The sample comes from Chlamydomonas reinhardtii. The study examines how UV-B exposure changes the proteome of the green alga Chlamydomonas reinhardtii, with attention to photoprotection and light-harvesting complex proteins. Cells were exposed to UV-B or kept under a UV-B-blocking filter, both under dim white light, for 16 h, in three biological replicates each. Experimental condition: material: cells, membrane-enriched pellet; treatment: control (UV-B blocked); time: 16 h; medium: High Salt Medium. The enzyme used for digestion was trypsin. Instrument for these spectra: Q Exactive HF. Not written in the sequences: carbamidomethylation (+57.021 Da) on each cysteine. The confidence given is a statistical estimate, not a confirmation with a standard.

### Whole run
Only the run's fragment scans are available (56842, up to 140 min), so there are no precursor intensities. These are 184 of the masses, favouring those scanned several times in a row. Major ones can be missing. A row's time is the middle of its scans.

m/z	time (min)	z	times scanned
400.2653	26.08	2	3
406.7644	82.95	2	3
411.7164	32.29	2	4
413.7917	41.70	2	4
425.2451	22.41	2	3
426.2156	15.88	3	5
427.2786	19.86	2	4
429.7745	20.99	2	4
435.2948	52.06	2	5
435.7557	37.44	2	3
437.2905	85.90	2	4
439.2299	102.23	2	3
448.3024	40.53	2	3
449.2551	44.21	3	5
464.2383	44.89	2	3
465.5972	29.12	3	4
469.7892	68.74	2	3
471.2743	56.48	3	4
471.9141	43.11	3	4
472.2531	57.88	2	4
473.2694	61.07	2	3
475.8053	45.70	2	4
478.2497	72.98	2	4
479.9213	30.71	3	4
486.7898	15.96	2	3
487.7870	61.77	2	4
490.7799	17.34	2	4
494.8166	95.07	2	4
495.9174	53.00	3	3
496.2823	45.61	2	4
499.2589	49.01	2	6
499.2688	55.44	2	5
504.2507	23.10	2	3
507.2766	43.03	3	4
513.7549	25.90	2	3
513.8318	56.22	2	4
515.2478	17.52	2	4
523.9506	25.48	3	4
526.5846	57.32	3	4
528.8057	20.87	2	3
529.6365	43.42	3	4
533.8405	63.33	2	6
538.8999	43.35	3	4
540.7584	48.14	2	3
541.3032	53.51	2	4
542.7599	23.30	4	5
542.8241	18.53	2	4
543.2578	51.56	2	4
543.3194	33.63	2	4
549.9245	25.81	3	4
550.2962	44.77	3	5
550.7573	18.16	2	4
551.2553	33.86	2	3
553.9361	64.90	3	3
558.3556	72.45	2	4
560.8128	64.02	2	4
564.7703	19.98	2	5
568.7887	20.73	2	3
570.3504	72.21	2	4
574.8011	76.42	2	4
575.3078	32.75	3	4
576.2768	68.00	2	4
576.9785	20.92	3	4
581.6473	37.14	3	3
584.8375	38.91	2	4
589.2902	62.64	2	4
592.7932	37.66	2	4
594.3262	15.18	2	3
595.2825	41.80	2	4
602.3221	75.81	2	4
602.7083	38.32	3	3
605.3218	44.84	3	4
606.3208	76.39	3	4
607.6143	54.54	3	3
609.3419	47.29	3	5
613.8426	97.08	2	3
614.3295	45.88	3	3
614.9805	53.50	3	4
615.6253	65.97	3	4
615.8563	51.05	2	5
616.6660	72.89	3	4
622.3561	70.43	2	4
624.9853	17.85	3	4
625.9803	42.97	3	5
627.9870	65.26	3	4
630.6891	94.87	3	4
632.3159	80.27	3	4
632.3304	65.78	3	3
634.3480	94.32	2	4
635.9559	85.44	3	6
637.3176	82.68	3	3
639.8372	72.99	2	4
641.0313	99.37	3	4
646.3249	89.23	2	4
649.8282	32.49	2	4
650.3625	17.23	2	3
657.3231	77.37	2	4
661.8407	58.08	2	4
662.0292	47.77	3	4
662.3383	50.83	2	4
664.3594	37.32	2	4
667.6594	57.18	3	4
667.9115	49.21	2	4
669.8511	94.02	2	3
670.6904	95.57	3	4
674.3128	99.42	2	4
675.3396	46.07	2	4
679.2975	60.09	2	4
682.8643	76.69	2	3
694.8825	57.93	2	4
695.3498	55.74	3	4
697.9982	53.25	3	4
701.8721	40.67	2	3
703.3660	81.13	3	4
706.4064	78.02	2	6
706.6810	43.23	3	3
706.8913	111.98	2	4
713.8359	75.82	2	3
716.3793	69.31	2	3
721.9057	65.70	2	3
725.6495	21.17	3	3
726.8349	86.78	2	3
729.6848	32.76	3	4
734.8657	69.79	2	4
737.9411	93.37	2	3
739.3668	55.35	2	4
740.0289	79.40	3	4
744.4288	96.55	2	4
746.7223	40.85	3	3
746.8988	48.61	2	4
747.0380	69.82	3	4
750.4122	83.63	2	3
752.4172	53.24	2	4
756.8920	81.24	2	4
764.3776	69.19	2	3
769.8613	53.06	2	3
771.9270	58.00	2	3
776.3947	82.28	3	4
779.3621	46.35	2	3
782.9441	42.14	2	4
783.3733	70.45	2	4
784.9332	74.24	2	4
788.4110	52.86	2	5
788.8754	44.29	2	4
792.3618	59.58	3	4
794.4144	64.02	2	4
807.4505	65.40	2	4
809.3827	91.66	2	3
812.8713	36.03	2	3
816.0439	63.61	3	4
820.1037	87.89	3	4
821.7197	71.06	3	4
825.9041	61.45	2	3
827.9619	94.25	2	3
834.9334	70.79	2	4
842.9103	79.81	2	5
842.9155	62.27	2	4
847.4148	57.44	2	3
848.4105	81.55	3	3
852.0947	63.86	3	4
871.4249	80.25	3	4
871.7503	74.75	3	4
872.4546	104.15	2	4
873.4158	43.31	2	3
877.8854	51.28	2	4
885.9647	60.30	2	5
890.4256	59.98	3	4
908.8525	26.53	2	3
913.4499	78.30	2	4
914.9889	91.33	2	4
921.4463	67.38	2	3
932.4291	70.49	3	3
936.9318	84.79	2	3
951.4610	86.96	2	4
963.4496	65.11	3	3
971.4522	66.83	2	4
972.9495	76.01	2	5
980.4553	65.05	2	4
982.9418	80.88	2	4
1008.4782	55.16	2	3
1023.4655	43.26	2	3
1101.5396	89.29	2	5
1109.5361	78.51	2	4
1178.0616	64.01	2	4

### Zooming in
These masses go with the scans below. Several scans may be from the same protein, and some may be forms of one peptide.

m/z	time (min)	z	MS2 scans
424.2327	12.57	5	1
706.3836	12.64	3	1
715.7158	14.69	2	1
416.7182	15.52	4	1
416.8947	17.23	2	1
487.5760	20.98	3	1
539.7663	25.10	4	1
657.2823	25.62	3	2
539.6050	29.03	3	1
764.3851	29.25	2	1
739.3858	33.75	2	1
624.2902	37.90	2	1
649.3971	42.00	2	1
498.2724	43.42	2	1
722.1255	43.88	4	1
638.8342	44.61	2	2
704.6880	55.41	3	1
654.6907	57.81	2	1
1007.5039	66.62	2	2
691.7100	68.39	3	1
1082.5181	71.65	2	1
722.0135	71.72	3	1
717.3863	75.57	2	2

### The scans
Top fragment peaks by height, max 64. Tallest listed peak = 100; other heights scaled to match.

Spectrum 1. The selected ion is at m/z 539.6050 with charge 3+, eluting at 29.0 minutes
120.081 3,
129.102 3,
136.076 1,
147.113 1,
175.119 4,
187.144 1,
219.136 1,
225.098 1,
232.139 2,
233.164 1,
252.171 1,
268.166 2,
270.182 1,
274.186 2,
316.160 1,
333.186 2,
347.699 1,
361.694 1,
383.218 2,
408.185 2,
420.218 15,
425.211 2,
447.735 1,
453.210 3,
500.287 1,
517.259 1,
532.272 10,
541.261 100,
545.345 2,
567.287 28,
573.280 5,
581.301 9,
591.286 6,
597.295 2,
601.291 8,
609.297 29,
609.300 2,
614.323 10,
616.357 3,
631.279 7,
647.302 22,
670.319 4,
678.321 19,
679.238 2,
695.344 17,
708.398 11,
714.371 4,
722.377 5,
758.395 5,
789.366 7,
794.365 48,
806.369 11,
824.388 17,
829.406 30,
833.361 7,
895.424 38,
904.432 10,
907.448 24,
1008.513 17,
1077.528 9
Ranking:
1. (fo)-KLDSHLAEQFSTGR (confidence 85%)
Fragment matches: 895.424 (y8), 567.287 (y5), 678.321 (y6-NH3), 824.388 (y7), 1008.513 (y9), 695.344 (y6), 420.218 (y4), 806.369 (y7-H2O), 581.301 (a5), 591.286 (b5-H2O), 722.377 (b6), 573.280 (y10^2), 175.119 (y1), 120.081 (imm F), 129.102 (a1), 453.210 (internal-LDSH), 333.186 (y3), 609.300 (b5), 232.139 (y2), 361.694 (b6^2), 252.171 (b2-H2O), 316.160 (y3-NH3), 270.182 (b2)

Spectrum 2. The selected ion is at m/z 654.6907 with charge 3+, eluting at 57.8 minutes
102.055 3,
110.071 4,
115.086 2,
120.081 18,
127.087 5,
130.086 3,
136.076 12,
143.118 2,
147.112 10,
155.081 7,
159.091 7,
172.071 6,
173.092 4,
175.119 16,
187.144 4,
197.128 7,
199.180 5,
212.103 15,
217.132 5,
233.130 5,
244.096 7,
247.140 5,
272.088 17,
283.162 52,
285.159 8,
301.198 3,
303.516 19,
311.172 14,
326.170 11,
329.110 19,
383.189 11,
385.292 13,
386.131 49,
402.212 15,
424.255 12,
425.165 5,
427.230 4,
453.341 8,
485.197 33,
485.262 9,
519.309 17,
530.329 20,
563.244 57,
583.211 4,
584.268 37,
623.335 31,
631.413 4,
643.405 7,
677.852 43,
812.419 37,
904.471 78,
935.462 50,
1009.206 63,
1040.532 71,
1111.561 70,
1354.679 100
Ranking:
1. LAPGGVLTAAAGCGHVLLER (confidence 90%)
Fragment matches: 1354.679 (y13), 1040.532 (y9), 1111.561 (y10), 677.852 (y13^2), 812.419 (y16^2), 530.329 (y4), 175.119 (y1), 212.103 (internal-PGG), 311.172 (internal-PGGV), 424.255 (internal-PGGVL), 110.071 (imm H), 102.055 (imm E)

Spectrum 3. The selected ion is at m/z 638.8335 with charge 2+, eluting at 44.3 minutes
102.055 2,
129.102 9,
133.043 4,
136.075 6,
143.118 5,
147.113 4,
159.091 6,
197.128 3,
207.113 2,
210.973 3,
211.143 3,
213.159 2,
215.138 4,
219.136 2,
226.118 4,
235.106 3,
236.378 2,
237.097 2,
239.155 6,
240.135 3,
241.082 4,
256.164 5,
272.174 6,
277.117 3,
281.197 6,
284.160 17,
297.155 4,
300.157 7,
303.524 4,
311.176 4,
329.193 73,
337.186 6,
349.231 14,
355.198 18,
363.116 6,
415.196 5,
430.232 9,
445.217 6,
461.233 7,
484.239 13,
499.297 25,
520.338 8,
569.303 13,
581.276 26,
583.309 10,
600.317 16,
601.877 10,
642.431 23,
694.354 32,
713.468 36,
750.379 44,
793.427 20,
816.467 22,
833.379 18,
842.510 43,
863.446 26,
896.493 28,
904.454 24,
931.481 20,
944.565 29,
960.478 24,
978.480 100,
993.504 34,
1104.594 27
Ranking:
1. (fo)-GVVAEVIHDPGR (confidence 80%)
Fragment matches: 329.193 (y3), 993.504 (y9), 694.354 (y6), 581.276 (y5), 904.454 (y8-H2O), 793.427 (y7), 355.198 (b4), 284.160 (b3), 484.239 (b5), 583.309 (b6), 300.157 (internal-VAE), 337.186 (b4-H2O), 256.164 (a3), 102.055 (imm E)

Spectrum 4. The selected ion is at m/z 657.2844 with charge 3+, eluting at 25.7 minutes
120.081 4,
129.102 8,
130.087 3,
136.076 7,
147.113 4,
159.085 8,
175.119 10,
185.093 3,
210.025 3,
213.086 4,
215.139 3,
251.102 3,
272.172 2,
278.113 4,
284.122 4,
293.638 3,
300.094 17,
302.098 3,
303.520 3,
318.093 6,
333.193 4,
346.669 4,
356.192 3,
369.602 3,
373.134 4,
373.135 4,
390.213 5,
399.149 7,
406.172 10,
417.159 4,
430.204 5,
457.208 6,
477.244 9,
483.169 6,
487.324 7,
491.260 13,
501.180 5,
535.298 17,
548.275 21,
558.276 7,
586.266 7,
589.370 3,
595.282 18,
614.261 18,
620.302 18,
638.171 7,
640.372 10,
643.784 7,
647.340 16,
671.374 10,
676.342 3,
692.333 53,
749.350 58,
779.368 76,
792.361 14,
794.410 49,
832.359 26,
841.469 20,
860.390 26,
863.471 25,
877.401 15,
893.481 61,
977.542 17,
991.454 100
Ranking:
1. EHSM(ox)IFAM(ox)PDSPGEFSR (confidence 99%)
Fragment matches: 991.454 (y9), 779.368 (y7), 692.333 (y6), 832.359 (b7), 614.261 (b5), 595.282 (y5), 175.119 (y1), 586.266 (a5), 483.169 (b4-H2O), 501.180 (b4), 120.081 (imm F), 346.669 (y6^2), 284.122 (internal-PGE)

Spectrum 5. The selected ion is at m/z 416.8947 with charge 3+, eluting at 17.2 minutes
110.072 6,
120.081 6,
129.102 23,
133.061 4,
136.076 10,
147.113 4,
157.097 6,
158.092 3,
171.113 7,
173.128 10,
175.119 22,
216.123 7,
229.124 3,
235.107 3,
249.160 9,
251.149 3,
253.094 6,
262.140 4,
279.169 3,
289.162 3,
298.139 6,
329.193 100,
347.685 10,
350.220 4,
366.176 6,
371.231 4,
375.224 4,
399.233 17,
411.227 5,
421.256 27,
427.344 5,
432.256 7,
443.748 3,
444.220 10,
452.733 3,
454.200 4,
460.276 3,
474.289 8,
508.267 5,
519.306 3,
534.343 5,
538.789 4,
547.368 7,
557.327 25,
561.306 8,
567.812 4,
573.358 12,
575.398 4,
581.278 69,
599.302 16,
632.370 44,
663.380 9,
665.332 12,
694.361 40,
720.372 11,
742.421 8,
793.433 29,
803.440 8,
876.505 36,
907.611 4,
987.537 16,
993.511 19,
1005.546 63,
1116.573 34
Ranking:
1. GVVAEVIHDPGR (confidence 99%)
Fragment matches: 329.193 (y3), 581.278 (y5), 694.361 (y6), 793.433 (y7), 129.102 (a2), 175.119 (y1), 993.511 (y9), 347.685 (y6^2), 444.220 (y4), 366.176 (internal-IHD), 157.097 (b2), 110.072 (imm H), 350.220 (internal-VIH), 158.092 (y1-NH3), 452.733 (y8-H2O^2)
Apparently also in the isolation window: DQEGRELFVR/3 at m/z 416.88, with 421.256 (y3), 534.343 (y4), 663.380 (y5), 876.505 (y7), 1005.546 (y8)

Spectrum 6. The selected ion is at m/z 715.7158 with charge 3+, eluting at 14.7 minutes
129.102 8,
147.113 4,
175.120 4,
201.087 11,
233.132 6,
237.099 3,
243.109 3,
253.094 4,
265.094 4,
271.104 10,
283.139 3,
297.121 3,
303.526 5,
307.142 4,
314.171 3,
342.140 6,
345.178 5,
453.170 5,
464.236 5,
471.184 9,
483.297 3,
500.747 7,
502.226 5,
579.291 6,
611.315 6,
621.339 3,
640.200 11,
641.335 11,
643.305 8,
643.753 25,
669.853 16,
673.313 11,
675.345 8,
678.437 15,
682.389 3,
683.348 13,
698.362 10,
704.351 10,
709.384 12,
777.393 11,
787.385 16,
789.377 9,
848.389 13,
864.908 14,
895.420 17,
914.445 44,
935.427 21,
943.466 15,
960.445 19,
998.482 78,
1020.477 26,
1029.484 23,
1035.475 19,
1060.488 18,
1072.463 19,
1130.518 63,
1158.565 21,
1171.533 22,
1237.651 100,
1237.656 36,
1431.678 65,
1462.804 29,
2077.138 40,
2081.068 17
Ranking:
1. (fo)-NQAEIVPKPEEIKGSNHVK (confidence 40%)
Fragment matches: 1237.656 (y11), 1462.804 (y13), 641.335 (y6), 271.104 (b2), 471.184 (b4), 129.102 (y1-H2O), 342.140 (b3), 453.170 (b4-H2O), 253.094 (b2-H2O), 147.113 (y1), 243.109 (a2)

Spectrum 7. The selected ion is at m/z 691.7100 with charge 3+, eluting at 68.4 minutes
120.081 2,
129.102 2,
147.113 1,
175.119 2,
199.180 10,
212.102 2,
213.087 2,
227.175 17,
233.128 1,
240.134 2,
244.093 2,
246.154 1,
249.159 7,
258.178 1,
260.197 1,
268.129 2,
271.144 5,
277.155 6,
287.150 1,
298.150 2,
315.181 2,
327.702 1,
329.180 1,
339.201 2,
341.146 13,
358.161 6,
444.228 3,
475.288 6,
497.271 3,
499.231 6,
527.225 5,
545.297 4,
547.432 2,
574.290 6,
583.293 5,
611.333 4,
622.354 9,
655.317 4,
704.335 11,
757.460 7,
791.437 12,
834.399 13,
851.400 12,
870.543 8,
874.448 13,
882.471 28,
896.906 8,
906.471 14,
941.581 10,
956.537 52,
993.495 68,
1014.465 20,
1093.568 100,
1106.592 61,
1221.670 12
Ranking:
1. LLVPDQWKPNPYFSQLK (confidence 99%)
Fragment matches: 1093.568 (y9), 882.471 (y7), 227.175 (b2), 341.146 (internal-PDQ), 874.448 (y14^2), 1221.670 (y10), 199.180 (a2), 622.354 (y5), 475.288 (y4), 527.225 (internal-PDQW), 655.317 (internal-PDQWK), 611.333 (y10^2), 129.102 (y1-H2O), 120.081 (imm F), 147.113 (y1), 329.180 (internal-SQL), 260.197 (y2)

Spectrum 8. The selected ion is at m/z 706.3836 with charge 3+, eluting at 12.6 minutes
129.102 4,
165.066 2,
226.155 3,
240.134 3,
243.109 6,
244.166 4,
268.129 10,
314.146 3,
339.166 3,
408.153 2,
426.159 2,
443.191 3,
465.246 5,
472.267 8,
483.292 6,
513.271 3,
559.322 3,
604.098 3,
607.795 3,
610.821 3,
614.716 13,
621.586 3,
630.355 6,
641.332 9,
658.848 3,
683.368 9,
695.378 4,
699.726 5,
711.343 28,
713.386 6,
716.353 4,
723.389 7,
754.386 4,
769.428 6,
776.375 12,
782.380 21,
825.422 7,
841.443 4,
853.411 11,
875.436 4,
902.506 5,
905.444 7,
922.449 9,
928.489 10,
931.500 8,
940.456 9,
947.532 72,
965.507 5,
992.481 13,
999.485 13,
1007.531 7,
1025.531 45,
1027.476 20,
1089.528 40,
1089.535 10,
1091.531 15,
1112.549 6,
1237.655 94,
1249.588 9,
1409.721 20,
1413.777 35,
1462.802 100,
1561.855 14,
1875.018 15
Ranking:
1. NQAEIVPKPEEIKGSNHVK (confidence 99%)
Fragment matches: 1462.802 (y13), 1237.655 (y11), 1875.018 (y17), 1561.855 (y14), 683.368 (y12^2), 641.332 (y6), 723.389 (y13-NH3^2), 769.428 (y7), 243.109 (b2), 902.506 (y16^2), 129.102 (y1-H2O), 610.821 (y11-NH3^2), 443.191 (b4), 314.146 (b3), 426.159 (b4-NH3)

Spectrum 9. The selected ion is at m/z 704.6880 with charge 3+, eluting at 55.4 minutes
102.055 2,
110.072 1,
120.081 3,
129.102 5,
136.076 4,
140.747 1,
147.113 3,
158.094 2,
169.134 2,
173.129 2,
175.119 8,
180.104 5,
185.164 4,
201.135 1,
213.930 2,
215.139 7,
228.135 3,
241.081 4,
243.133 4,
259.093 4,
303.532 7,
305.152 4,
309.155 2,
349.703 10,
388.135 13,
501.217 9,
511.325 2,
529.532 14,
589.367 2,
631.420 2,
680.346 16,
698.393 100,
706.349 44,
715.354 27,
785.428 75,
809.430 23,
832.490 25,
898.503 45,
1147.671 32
Ranking:
1. ELAEEEGVEEVLSPGQQLR (confidence 90%)
Fragment matches: 698.393 (y6), 785.428 (y7), 898.503 (y8), 388.135 (internal-EEE), 349.703 (y6^2), 175.119 (y1), 215.139 (a2), 241.081 (internal-EE-H2O), 243.133 (b2), 259.093 (internal-EE), 102.055 (a1), 158.094 (y1-NH3)

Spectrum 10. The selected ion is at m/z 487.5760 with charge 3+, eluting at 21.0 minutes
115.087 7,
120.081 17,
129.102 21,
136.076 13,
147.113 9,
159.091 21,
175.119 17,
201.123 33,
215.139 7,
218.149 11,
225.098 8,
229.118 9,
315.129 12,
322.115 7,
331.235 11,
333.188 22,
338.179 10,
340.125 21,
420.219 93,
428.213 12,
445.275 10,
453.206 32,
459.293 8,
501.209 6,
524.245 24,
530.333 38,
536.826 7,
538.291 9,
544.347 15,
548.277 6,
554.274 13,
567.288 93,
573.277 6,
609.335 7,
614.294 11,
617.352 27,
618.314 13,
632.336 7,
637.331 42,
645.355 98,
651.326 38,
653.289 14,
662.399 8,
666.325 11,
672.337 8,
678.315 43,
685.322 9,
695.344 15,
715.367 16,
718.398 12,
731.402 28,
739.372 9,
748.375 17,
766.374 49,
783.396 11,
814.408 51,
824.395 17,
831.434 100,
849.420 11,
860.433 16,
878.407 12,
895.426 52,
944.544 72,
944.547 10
Compared with scan 1, the neutral mass is about 156.09 Da lighter. Shared peaks include that scan's y1, y3, y4, y5, y6, y7 and y8. Moved by the same mass: scan 1's b5 to 453.206 (b4 here).
Ranking:
1. LDSHLAEQFSTGR (confidence 99%)
Fragment matches: 567.288 (y5), 420.219 (y4), 895.426 (y8), 766.374 (b7), 678.315 (y6-NH3), 637.331 (b6), 201.123 (a2), 453.206 (b4), 333.188 (y3), 340.125 (internal-DSH), 120.081 (imm F), 824.395 (y7), 175.119 (y1), 695.344 (y6), 878.407 (y8-NH3), 338.179 (internal-SHL), 229.118 (b2), 322.115 (internal-DSH-H2O), 609.335 (a6), 548.277 (b5-H2O)
Apparently also in the isolation window: AAWDAQLAK/2 at m/z 487.26, with 147.113 (y1), 218.149 (y2), 331.235 (y3), 459.293 (y4), 530.333 (y5), 645.355 (y6), 831.434 (y7)

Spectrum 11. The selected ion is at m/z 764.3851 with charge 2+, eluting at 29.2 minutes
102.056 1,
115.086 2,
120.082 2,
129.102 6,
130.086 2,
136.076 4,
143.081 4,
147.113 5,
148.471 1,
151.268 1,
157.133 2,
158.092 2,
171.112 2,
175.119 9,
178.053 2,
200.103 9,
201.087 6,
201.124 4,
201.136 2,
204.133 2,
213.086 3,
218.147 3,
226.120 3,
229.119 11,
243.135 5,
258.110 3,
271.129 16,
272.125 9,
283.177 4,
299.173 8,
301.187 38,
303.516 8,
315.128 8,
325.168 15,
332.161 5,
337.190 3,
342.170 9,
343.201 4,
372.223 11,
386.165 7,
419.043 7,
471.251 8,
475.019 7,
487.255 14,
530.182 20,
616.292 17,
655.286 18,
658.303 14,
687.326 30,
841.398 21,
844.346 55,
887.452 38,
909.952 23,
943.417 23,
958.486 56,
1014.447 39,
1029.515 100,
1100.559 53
Ranking:
1. LDAQAAASLAEDAPGK (confidence 99%)
Fragment matches: 1029.515 (y11), 958.486 (y10), 1100.559 (y12), 301.187 (y3), 887.452 (y9), 687.326 (y7), 616.292 (y6), 487.255 (y5), 229.119 (b2), 372.223 (y4), 200.103 (internal-AQ), 315.128 (internal-DAQ), 386.165 (internal-DAQA), 129.102 (y1-H2O), 201.087 (internal-AE), 147.113 (y1), 283.177 (y3-H2O), 143.081 (internal-AA), 201.124 (a2), 226.120 (internal-APG), 204.133 (y2), 115.086 (internal-AA-CO), 130.086 (y1-NH3), 102.056 (imm E)

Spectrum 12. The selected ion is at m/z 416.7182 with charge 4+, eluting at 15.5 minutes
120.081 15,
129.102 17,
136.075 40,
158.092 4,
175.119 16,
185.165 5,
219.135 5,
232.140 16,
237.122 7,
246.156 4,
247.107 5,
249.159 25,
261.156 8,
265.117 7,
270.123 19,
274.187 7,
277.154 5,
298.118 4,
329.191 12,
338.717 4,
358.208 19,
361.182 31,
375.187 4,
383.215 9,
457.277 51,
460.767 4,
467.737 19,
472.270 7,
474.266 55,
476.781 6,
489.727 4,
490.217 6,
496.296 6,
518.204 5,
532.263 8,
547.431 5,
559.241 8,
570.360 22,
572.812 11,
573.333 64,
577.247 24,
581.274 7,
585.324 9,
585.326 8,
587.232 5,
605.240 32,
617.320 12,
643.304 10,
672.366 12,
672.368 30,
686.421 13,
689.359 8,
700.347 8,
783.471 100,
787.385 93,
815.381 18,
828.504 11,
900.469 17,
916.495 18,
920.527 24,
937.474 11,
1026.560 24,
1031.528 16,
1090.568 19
Ranking:
1. YLSDAGHHPIVLEGR (confidence 99%)
Fragment matches: 783.471 (y7), 573.333 (y5), 474.266 (y4), 136.075 (imm Y), 361.182 (y3), 249.159 (a2), 920.527 (y8), 232.140 (y2), 175.119 (y1), 686.421 (y6), 277.154 (b2), 158.092 (y1-NH3), 460.767 (y8^2), 489.727 (b9^2)

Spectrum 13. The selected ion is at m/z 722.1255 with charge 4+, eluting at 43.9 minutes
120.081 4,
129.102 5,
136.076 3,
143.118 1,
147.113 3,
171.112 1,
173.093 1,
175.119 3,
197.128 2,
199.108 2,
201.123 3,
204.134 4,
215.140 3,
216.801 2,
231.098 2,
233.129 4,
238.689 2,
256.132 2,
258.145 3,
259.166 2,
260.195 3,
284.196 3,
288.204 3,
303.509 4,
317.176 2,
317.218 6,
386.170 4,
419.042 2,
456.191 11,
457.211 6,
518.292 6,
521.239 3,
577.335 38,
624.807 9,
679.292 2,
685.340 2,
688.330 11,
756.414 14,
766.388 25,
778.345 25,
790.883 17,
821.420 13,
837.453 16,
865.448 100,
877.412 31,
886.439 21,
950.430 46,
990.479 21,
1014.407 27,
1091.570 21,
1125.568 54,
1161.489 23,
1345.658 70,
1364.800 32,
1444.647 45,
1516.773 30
Ranking:
1. KAALSIGNVKPLGDM(ox)PEGTIVCNVEEK (confidence 60%)
Fragment matches: 1125.568 (b22-H2O^2), 1364.800 (b14), 877.412 (y7), 778.345 (y6), 990.479 (y8), 756.414 (b15^2), 129.102 (y1-H2O), 147.113 (y1), 258.145 (y2-H2O)

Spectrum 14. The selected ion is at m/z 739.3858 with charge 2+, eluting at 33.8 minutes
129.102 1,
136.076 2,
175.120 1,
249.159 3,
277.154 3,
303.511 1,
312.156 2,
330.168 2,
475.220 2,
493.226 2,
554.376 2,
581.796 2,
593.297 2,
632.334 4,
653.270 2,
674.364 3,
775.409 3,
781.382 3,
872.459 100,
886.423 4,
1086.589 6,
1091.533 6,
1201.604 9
Ranking:
1. YLDTLPTSGNALGR (confidence 99%)
Fragment matches: 872.459 (y9), 1201.604 (y12), 1086.589 (y11), 674.364 (y7), 775.409 (y8), 277.154 (b2), 249.159 (a2), 475.220 (b4-H2O), 493.226 (b4), 136.076 (imm Y), 330.168 (internal-LDT), 312.156 (internal-LDT-H2O), 175.120 (y1)

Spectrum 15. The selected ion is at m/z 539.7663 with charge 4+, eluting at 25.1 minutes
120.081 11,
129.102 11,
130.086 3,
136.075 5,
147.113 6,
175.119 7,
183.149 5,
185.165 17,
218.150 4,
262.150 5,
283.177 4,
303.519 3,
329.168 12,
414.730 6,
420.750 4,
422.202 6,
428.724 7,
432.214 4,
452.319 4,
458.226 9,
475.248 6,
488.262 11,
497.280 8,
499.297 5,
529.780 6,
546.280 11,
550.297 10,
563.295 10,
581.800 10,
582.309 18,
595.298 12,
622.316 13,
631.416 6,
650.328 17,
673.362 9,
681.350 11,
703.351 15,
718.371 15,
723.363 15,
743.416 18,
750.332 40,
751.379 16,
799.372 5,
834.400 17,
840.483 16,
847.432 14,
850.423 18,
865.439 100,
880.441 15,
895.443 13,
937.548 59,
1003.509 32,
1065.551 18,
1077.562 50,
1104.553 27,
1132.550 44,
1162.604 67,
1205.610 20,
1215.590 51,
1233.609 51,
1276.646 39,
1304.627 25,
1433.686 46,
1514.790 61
Ranking:
1. RDYPRPAFETAETFQEAK (confidence 99%)
Fragment matches: 1233.609 (b10), 1215.590 (b10-H2O), 1433.686 (b12), 1132.550 (b9), 1276.646 (a11), 1003.509 (b8), 1104.553 (a9), 1304.627 (b11), 1205.610 (a10), 834.400 (y7-H2O), 723.363 (y6), 622.316 (y5), 120.081 (imm F), 129.102 (y1-H2O), 458.226 (y4-NH3), 428.724 (b7^2), 475.248 (y4), 147.113 (y1), 136.075 (imm Y), 218.150 (y2), 130.086 (y1-NH3)

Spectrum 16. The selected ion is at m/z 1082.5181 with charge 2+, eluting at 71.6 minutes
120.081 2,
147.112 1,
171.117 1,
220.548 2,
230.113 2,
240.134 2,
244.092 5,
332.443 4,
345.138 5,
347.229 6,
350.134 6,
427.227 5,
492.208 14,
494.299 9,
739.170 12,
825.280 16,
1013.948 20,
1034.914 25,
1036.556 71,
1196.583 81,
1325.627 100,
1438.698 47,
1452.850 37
Ranking:
1. FTQDYAIECPSTGSLFSLK (confidence 90%)
Fragment matches: 1325.627 (y12), 1196.583 (y11), 1036.556 (y10), 1438.698 (y13), 492.208 (b4), 494.299 (y4), 347.229 (y3), 350.134 (internal-DYA), 345.138 (internal-TQD), 244.092 (internal-QD), 230.113 (internal-TQ), 120.081 (imm F), 147.112 (y1)

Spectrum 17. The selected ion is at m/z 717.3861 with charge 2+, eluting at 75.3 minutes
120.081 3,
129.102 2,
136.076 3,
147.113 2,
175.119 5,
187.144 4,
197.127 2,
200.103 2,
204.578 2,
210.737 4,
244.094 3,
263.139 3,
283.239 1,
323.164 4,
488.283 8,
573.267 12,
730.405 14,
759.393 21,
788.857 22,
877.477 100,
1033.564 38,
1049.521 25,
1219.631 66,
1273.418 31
Ranking:
1. ITGEGVFLEALER (confidence 99%)
Fragment matches: 877.477 (y7), 1219.631 (y11), 1033.564 (y9), 730.405 (y6), 488.283 (y4), 175.119 (y1), 187.144 (a2), 120.081 (imm F), 244.094 (internal-GEG), 197.127 (b2-H2O)

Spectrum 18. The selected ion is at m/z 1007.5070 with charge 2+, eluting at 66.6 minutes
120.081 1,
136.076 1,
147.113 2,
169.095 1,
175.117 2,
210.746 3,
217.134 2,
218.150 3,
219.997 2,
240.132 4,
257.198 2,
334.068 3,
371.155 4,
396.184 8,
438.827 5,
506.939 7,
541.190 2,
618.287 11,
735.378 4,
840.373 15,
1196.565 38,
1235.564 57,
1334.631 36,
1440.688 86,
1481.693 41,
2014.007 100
Ranking:
1. (pyro)-QQGVPDRVNEEVFIAMAK (confidence 90%)
Fragment matches: 2014.007 (parent), 1235.564 (b11), 1481.693 (b13), 1334.631 (b12), 618.287 (b11^2), 396.184 (b4), 218.150 (y2), 147.113 (y1), 120.081 (imm F)

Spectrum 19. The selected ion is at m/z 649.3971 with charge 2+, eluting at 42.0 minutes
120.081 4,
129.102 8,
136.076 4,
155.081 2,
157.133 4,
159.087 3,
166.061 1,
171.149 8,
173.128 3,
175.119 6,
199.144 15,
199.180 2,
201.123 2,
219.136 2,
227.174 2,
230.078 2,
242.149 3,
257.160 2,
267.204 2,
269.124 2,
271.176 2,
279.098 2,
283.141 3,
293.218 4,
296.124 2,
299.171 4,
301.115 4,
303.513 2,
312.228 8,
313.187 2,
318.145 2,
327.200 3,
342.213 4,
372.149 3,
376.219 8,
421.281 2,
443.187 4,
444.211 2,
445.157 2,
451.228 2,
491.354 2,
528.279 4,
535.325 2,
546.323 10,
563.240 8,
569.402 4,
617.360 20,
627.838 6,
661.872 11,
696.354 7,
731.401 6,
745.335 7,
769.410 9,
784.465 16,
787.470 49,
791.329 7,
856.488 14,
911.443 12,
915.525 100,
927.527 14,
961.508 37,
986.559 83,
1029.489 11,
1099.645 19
Ranking:
1. VVIAGAGLAGLSAAK (confidence 99%)
Fragment matches: 915.525 (y11), 986.559 (y12), 787.470 (y9), 617.360 (y7), 1099.645 (y13), 199.144 (b2), 546.323 (y6), 376.219 (y4), 312.228 (b3), 171.149 (a2), 129.102 (y1-H2O), 299.171 (internal-GAGL), 242.149 (internal-IAG), 271.176 (y3-H2O), 201.123 (y2-NH3), 313.187 (internal-IAGA)

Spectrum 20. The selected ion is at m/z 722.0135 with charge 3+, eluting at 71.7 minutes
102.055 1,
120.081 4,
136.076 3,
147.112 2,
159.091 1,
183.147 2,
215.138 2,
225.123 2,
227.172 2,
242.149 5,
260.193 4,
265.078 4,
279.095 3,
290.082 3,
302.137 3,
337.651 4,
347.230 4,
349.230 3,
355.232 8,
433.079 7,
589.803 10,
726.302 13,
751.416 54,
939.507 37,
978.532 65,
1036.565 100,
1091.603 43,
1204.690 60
Same neutral mass as scan 16, in a different charge state and at about the same time. The peaks in common include scan 16's y1, y3 and y10.
Ranking:
1. FTQDYAIECPSTGSLFSLK (confidence 90%)
Fragment matches: 1036.565 (y10), 751.416 (y7), 939.507 (y9), 726.302 (b6), 589.803 (y11-H2O^2), 120.081 (imm F), 260.193 (y2), 347.230 (y3), 136.076 (imm Y), 147.112 (y1), 102.055 (imm E)

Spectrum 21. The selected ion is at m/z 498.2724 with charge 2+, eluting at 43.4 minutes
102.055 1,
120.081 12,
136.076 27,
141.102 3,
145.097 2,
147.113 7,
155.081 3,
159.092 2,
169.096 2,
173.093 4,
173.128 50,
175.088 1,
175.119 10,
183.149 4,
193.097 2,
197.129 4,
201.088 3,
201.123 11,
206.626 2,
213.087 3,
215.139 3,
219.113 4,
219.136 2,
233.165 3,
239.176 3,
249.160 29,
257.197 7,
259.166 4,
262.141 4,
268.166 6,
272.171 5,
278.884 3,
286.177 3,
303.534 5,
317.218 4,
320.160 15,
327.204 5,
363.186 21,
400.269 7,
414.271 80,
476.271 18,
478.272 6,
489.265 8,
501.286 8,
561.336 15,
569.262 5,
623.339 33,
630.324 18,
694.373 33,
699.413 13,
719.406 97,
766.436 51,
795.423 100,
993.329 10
Ranking:
1. SLTAFLTDK (confidence 99%)
Fragment matches: 795.423 (y7), 173.128 (a2), 623.339 (y5), 694.373 (y6), 363.186 (y3), 476.271 (y4), 320.160 (internal-TAF), 120.081 (imm F), 201.123 (b2), 489.265 (parent-H2O^2), 147.113 (y1), 268.166 (internal-LTA-H2O), 262.141 (y2), 286.177 (internal-LTA)

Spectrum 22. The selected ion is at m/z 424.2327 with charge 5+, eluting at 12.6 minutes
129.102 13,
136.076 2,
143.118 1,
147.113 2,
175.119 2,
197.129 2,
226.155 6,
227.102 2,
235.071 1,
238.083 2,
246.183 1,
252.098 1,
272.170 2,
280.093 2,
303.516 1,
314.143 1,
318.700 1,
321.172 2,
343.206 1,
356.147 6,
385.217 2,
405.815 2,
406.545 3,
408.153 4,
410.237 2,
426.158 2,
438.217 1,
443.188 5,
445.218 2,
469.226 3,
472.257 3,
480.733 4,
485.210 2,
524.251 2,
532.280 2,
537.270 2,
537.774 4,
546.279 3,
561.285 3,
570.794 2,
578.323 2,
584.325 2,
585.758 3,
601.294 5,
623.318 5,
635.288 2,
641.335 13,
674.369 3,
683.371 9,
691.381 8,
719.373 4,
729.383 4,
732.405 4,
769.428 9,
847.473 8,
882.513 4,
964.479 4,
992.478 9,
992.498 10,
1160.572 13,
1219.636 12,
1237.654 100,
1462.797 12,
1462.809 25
The same neutral mass as scan 8, at another charge and at about the same time. The peaks in common include that scan's b3, b4, y6, y7, y11, y12^2 and y13.
Ranking:
1. NQAEIVPKPEEIKGSNHVK (confidence 99%)
Fragment matches: 1237.654 (y11), 641.335 (y6), 129.102 (y1-H2O), 1462.797 (y13), 1219.636 (y11-H2O), 683.371 (y12^2), 769.428 (y7), 356.147 (internal-PEE), 226.155 (internal-PK), 623.318 (y6-H2O), 443.188 (b4), 882.513 (y8), 469.226 (internal-PEEI), 674.369 (y12-H2O^2), 570.794 (y10^2), 227.102 (internal-PE), 385.217 (y7^2), 321.172 (y6^2), 147.113 (y1), 426.158 (b4-NH3), 197.129 (internal-VP), 314.143 (b3), 246.183 (y2)

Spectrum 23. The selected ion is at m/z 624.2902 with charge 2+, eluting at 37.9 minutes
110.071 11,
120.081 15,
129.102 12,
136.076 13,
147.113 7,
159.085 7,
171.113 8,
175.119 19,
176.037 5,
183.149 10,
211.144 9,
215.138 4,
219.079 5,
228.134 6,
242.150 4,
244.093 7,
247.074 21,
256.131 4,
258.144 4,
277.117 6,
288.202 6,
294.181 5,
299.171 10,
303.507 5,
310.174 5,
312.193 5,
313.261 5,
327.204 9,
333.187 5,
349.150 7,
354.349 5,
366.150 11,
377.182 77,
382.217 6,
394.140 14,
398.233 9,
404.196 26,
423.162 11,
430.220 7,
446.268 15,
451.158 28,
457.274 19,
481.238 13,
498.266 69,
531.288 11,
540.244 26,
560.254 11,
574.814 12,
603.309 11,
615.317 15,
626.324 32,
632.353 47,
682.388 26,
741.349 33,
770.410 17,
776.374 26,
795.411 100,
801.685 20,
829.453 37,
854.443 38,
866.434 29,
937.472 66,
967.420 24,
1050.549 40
Ranking:
1. (fo)-M(ox)AFLDGAPPER (confidence 90%)
Fragment matches: 498.266 (y4), 854.443 (y8), 741.349 (y7), 626.324 (y6), 247.074 (b2), 175.119 (y1), 120.081 (imm F), 394.140 (b3), 481.238 (y4-NH3), 366.150 (a3), 244.093 (internal-DGA), 219.079 (a2), 176.037 (b1)

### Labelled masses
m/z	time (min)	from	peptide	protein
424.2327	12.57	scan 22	NQAEIVPKPEEIKGSNHVK	40S ribosomal protein S8 (A8HVQ1)
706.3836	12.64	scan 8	NQAEIVPKPEEIKGSNHVK	40S ribosomal protein S8 (A8HVQ1)
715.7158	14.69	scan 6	(fo)-NQAEIVPKPEEIKGSNHVK (only a guess)	40S ribosomal protein S8 (A8HVQ1), if the peptide is right
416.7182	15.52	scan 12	YLSDAGHHPIVLEGR	PDS
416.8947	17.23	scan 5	GVVAEVIHDPGR	Uncharacterized protein (A0A2K3D552)
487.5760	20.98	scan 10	LDSHLAEQFSTGR	40S ribosomal protein S8 (A8HVQ1)
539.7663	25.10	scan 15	RDYPRPAFETAETFQEAK	PDS
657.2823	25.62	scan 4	EHSM(ox)IFAM(ox)PDSPGEFSR	PDS
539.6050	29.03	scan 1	(fo)-KLDSHLAEQFSTGR	40S ribosomal protein S8 (A8HVQ1)
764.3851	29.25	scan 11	LDAQAAASLAEDAPGK	SET domain-containing protein (A0A2K3DJ23)
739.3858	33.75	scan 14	YLDTLPTSGNALGR	fumarate hydratase (A8HYA9)
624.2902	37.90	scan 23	(fo)-M(ox)AFLDGAPPER	PDS
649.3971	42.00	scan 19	VVIAGAGLAGLSAAK	PDS
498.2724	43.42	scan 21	SLTAFLTDK	fumarate hydratase (A8HYA9)
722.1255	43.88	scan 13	KAALSIGNVKPLGDM(ox)PEGTIVCNVEEK (uncertain)	Uncharacterized protein (A0A2K3D552), if the peptide is right
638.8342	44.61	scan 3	(fo)-GVVAEVIHDPGR (uncertain)	Uncharacterized protein (A0A2K3D552), if the peptide is right
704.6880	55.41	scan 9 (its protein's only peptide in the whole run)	ELAEEEGVEEVLSPGQQLR	Thioesterase domain-containing protein (A0A2K3CVA8) (rests on one peptide)
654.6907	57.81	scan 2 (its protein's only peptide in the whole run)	LAPGGVLTAAAGCGHVLLER	Saccharopine dehydrogenase NADP binding domain-containing protein (A0A2K3DNQ6) (rests on one peptide)
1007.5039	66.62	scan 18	(pyro)-QQGVPDRVNEEVFIAMAK	PDS
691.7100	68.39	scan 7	LLVPDQWKPNPYFSQLK	PDS
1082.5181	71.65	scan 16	FTQDYAIECPSTGSLFSLK	Uncharacterized protein (A8J4Q7)
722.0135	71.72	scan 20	FTQDYAIECPSTGSLFSLK	Uncharacterized protein (A8J4Q7)
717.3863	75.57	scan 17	ITGEGVFLEALER	fumarate hydratase (A8HYA9)

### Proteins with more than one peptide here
- Scans 1, 8, 10 and 22: 3 peptides of 40S ribosomal protein S8 (CHLRE_06g272800v5, A8HVQ1). These scans cover residues 126-144 and 155-168 of its 208 residues. Scan 6 may belong here too.
- Scans 4, 7, 12, 15, 18, 19 and 23: 7 peptides of Phytoene dehydrogenase (PDS, Q6J213). These scans cover residues 41-58, 76-105, 154-170, 230-247, 278-288 and 348-364 of its 564 residues.
- Scans 14, 17 and 21: 3 peptides of fumarate hydratase (CHLRE_06g254400v5, A8HYA9). These scans cover residues 256-264, 301-314 and 377-389 of its 589 residues.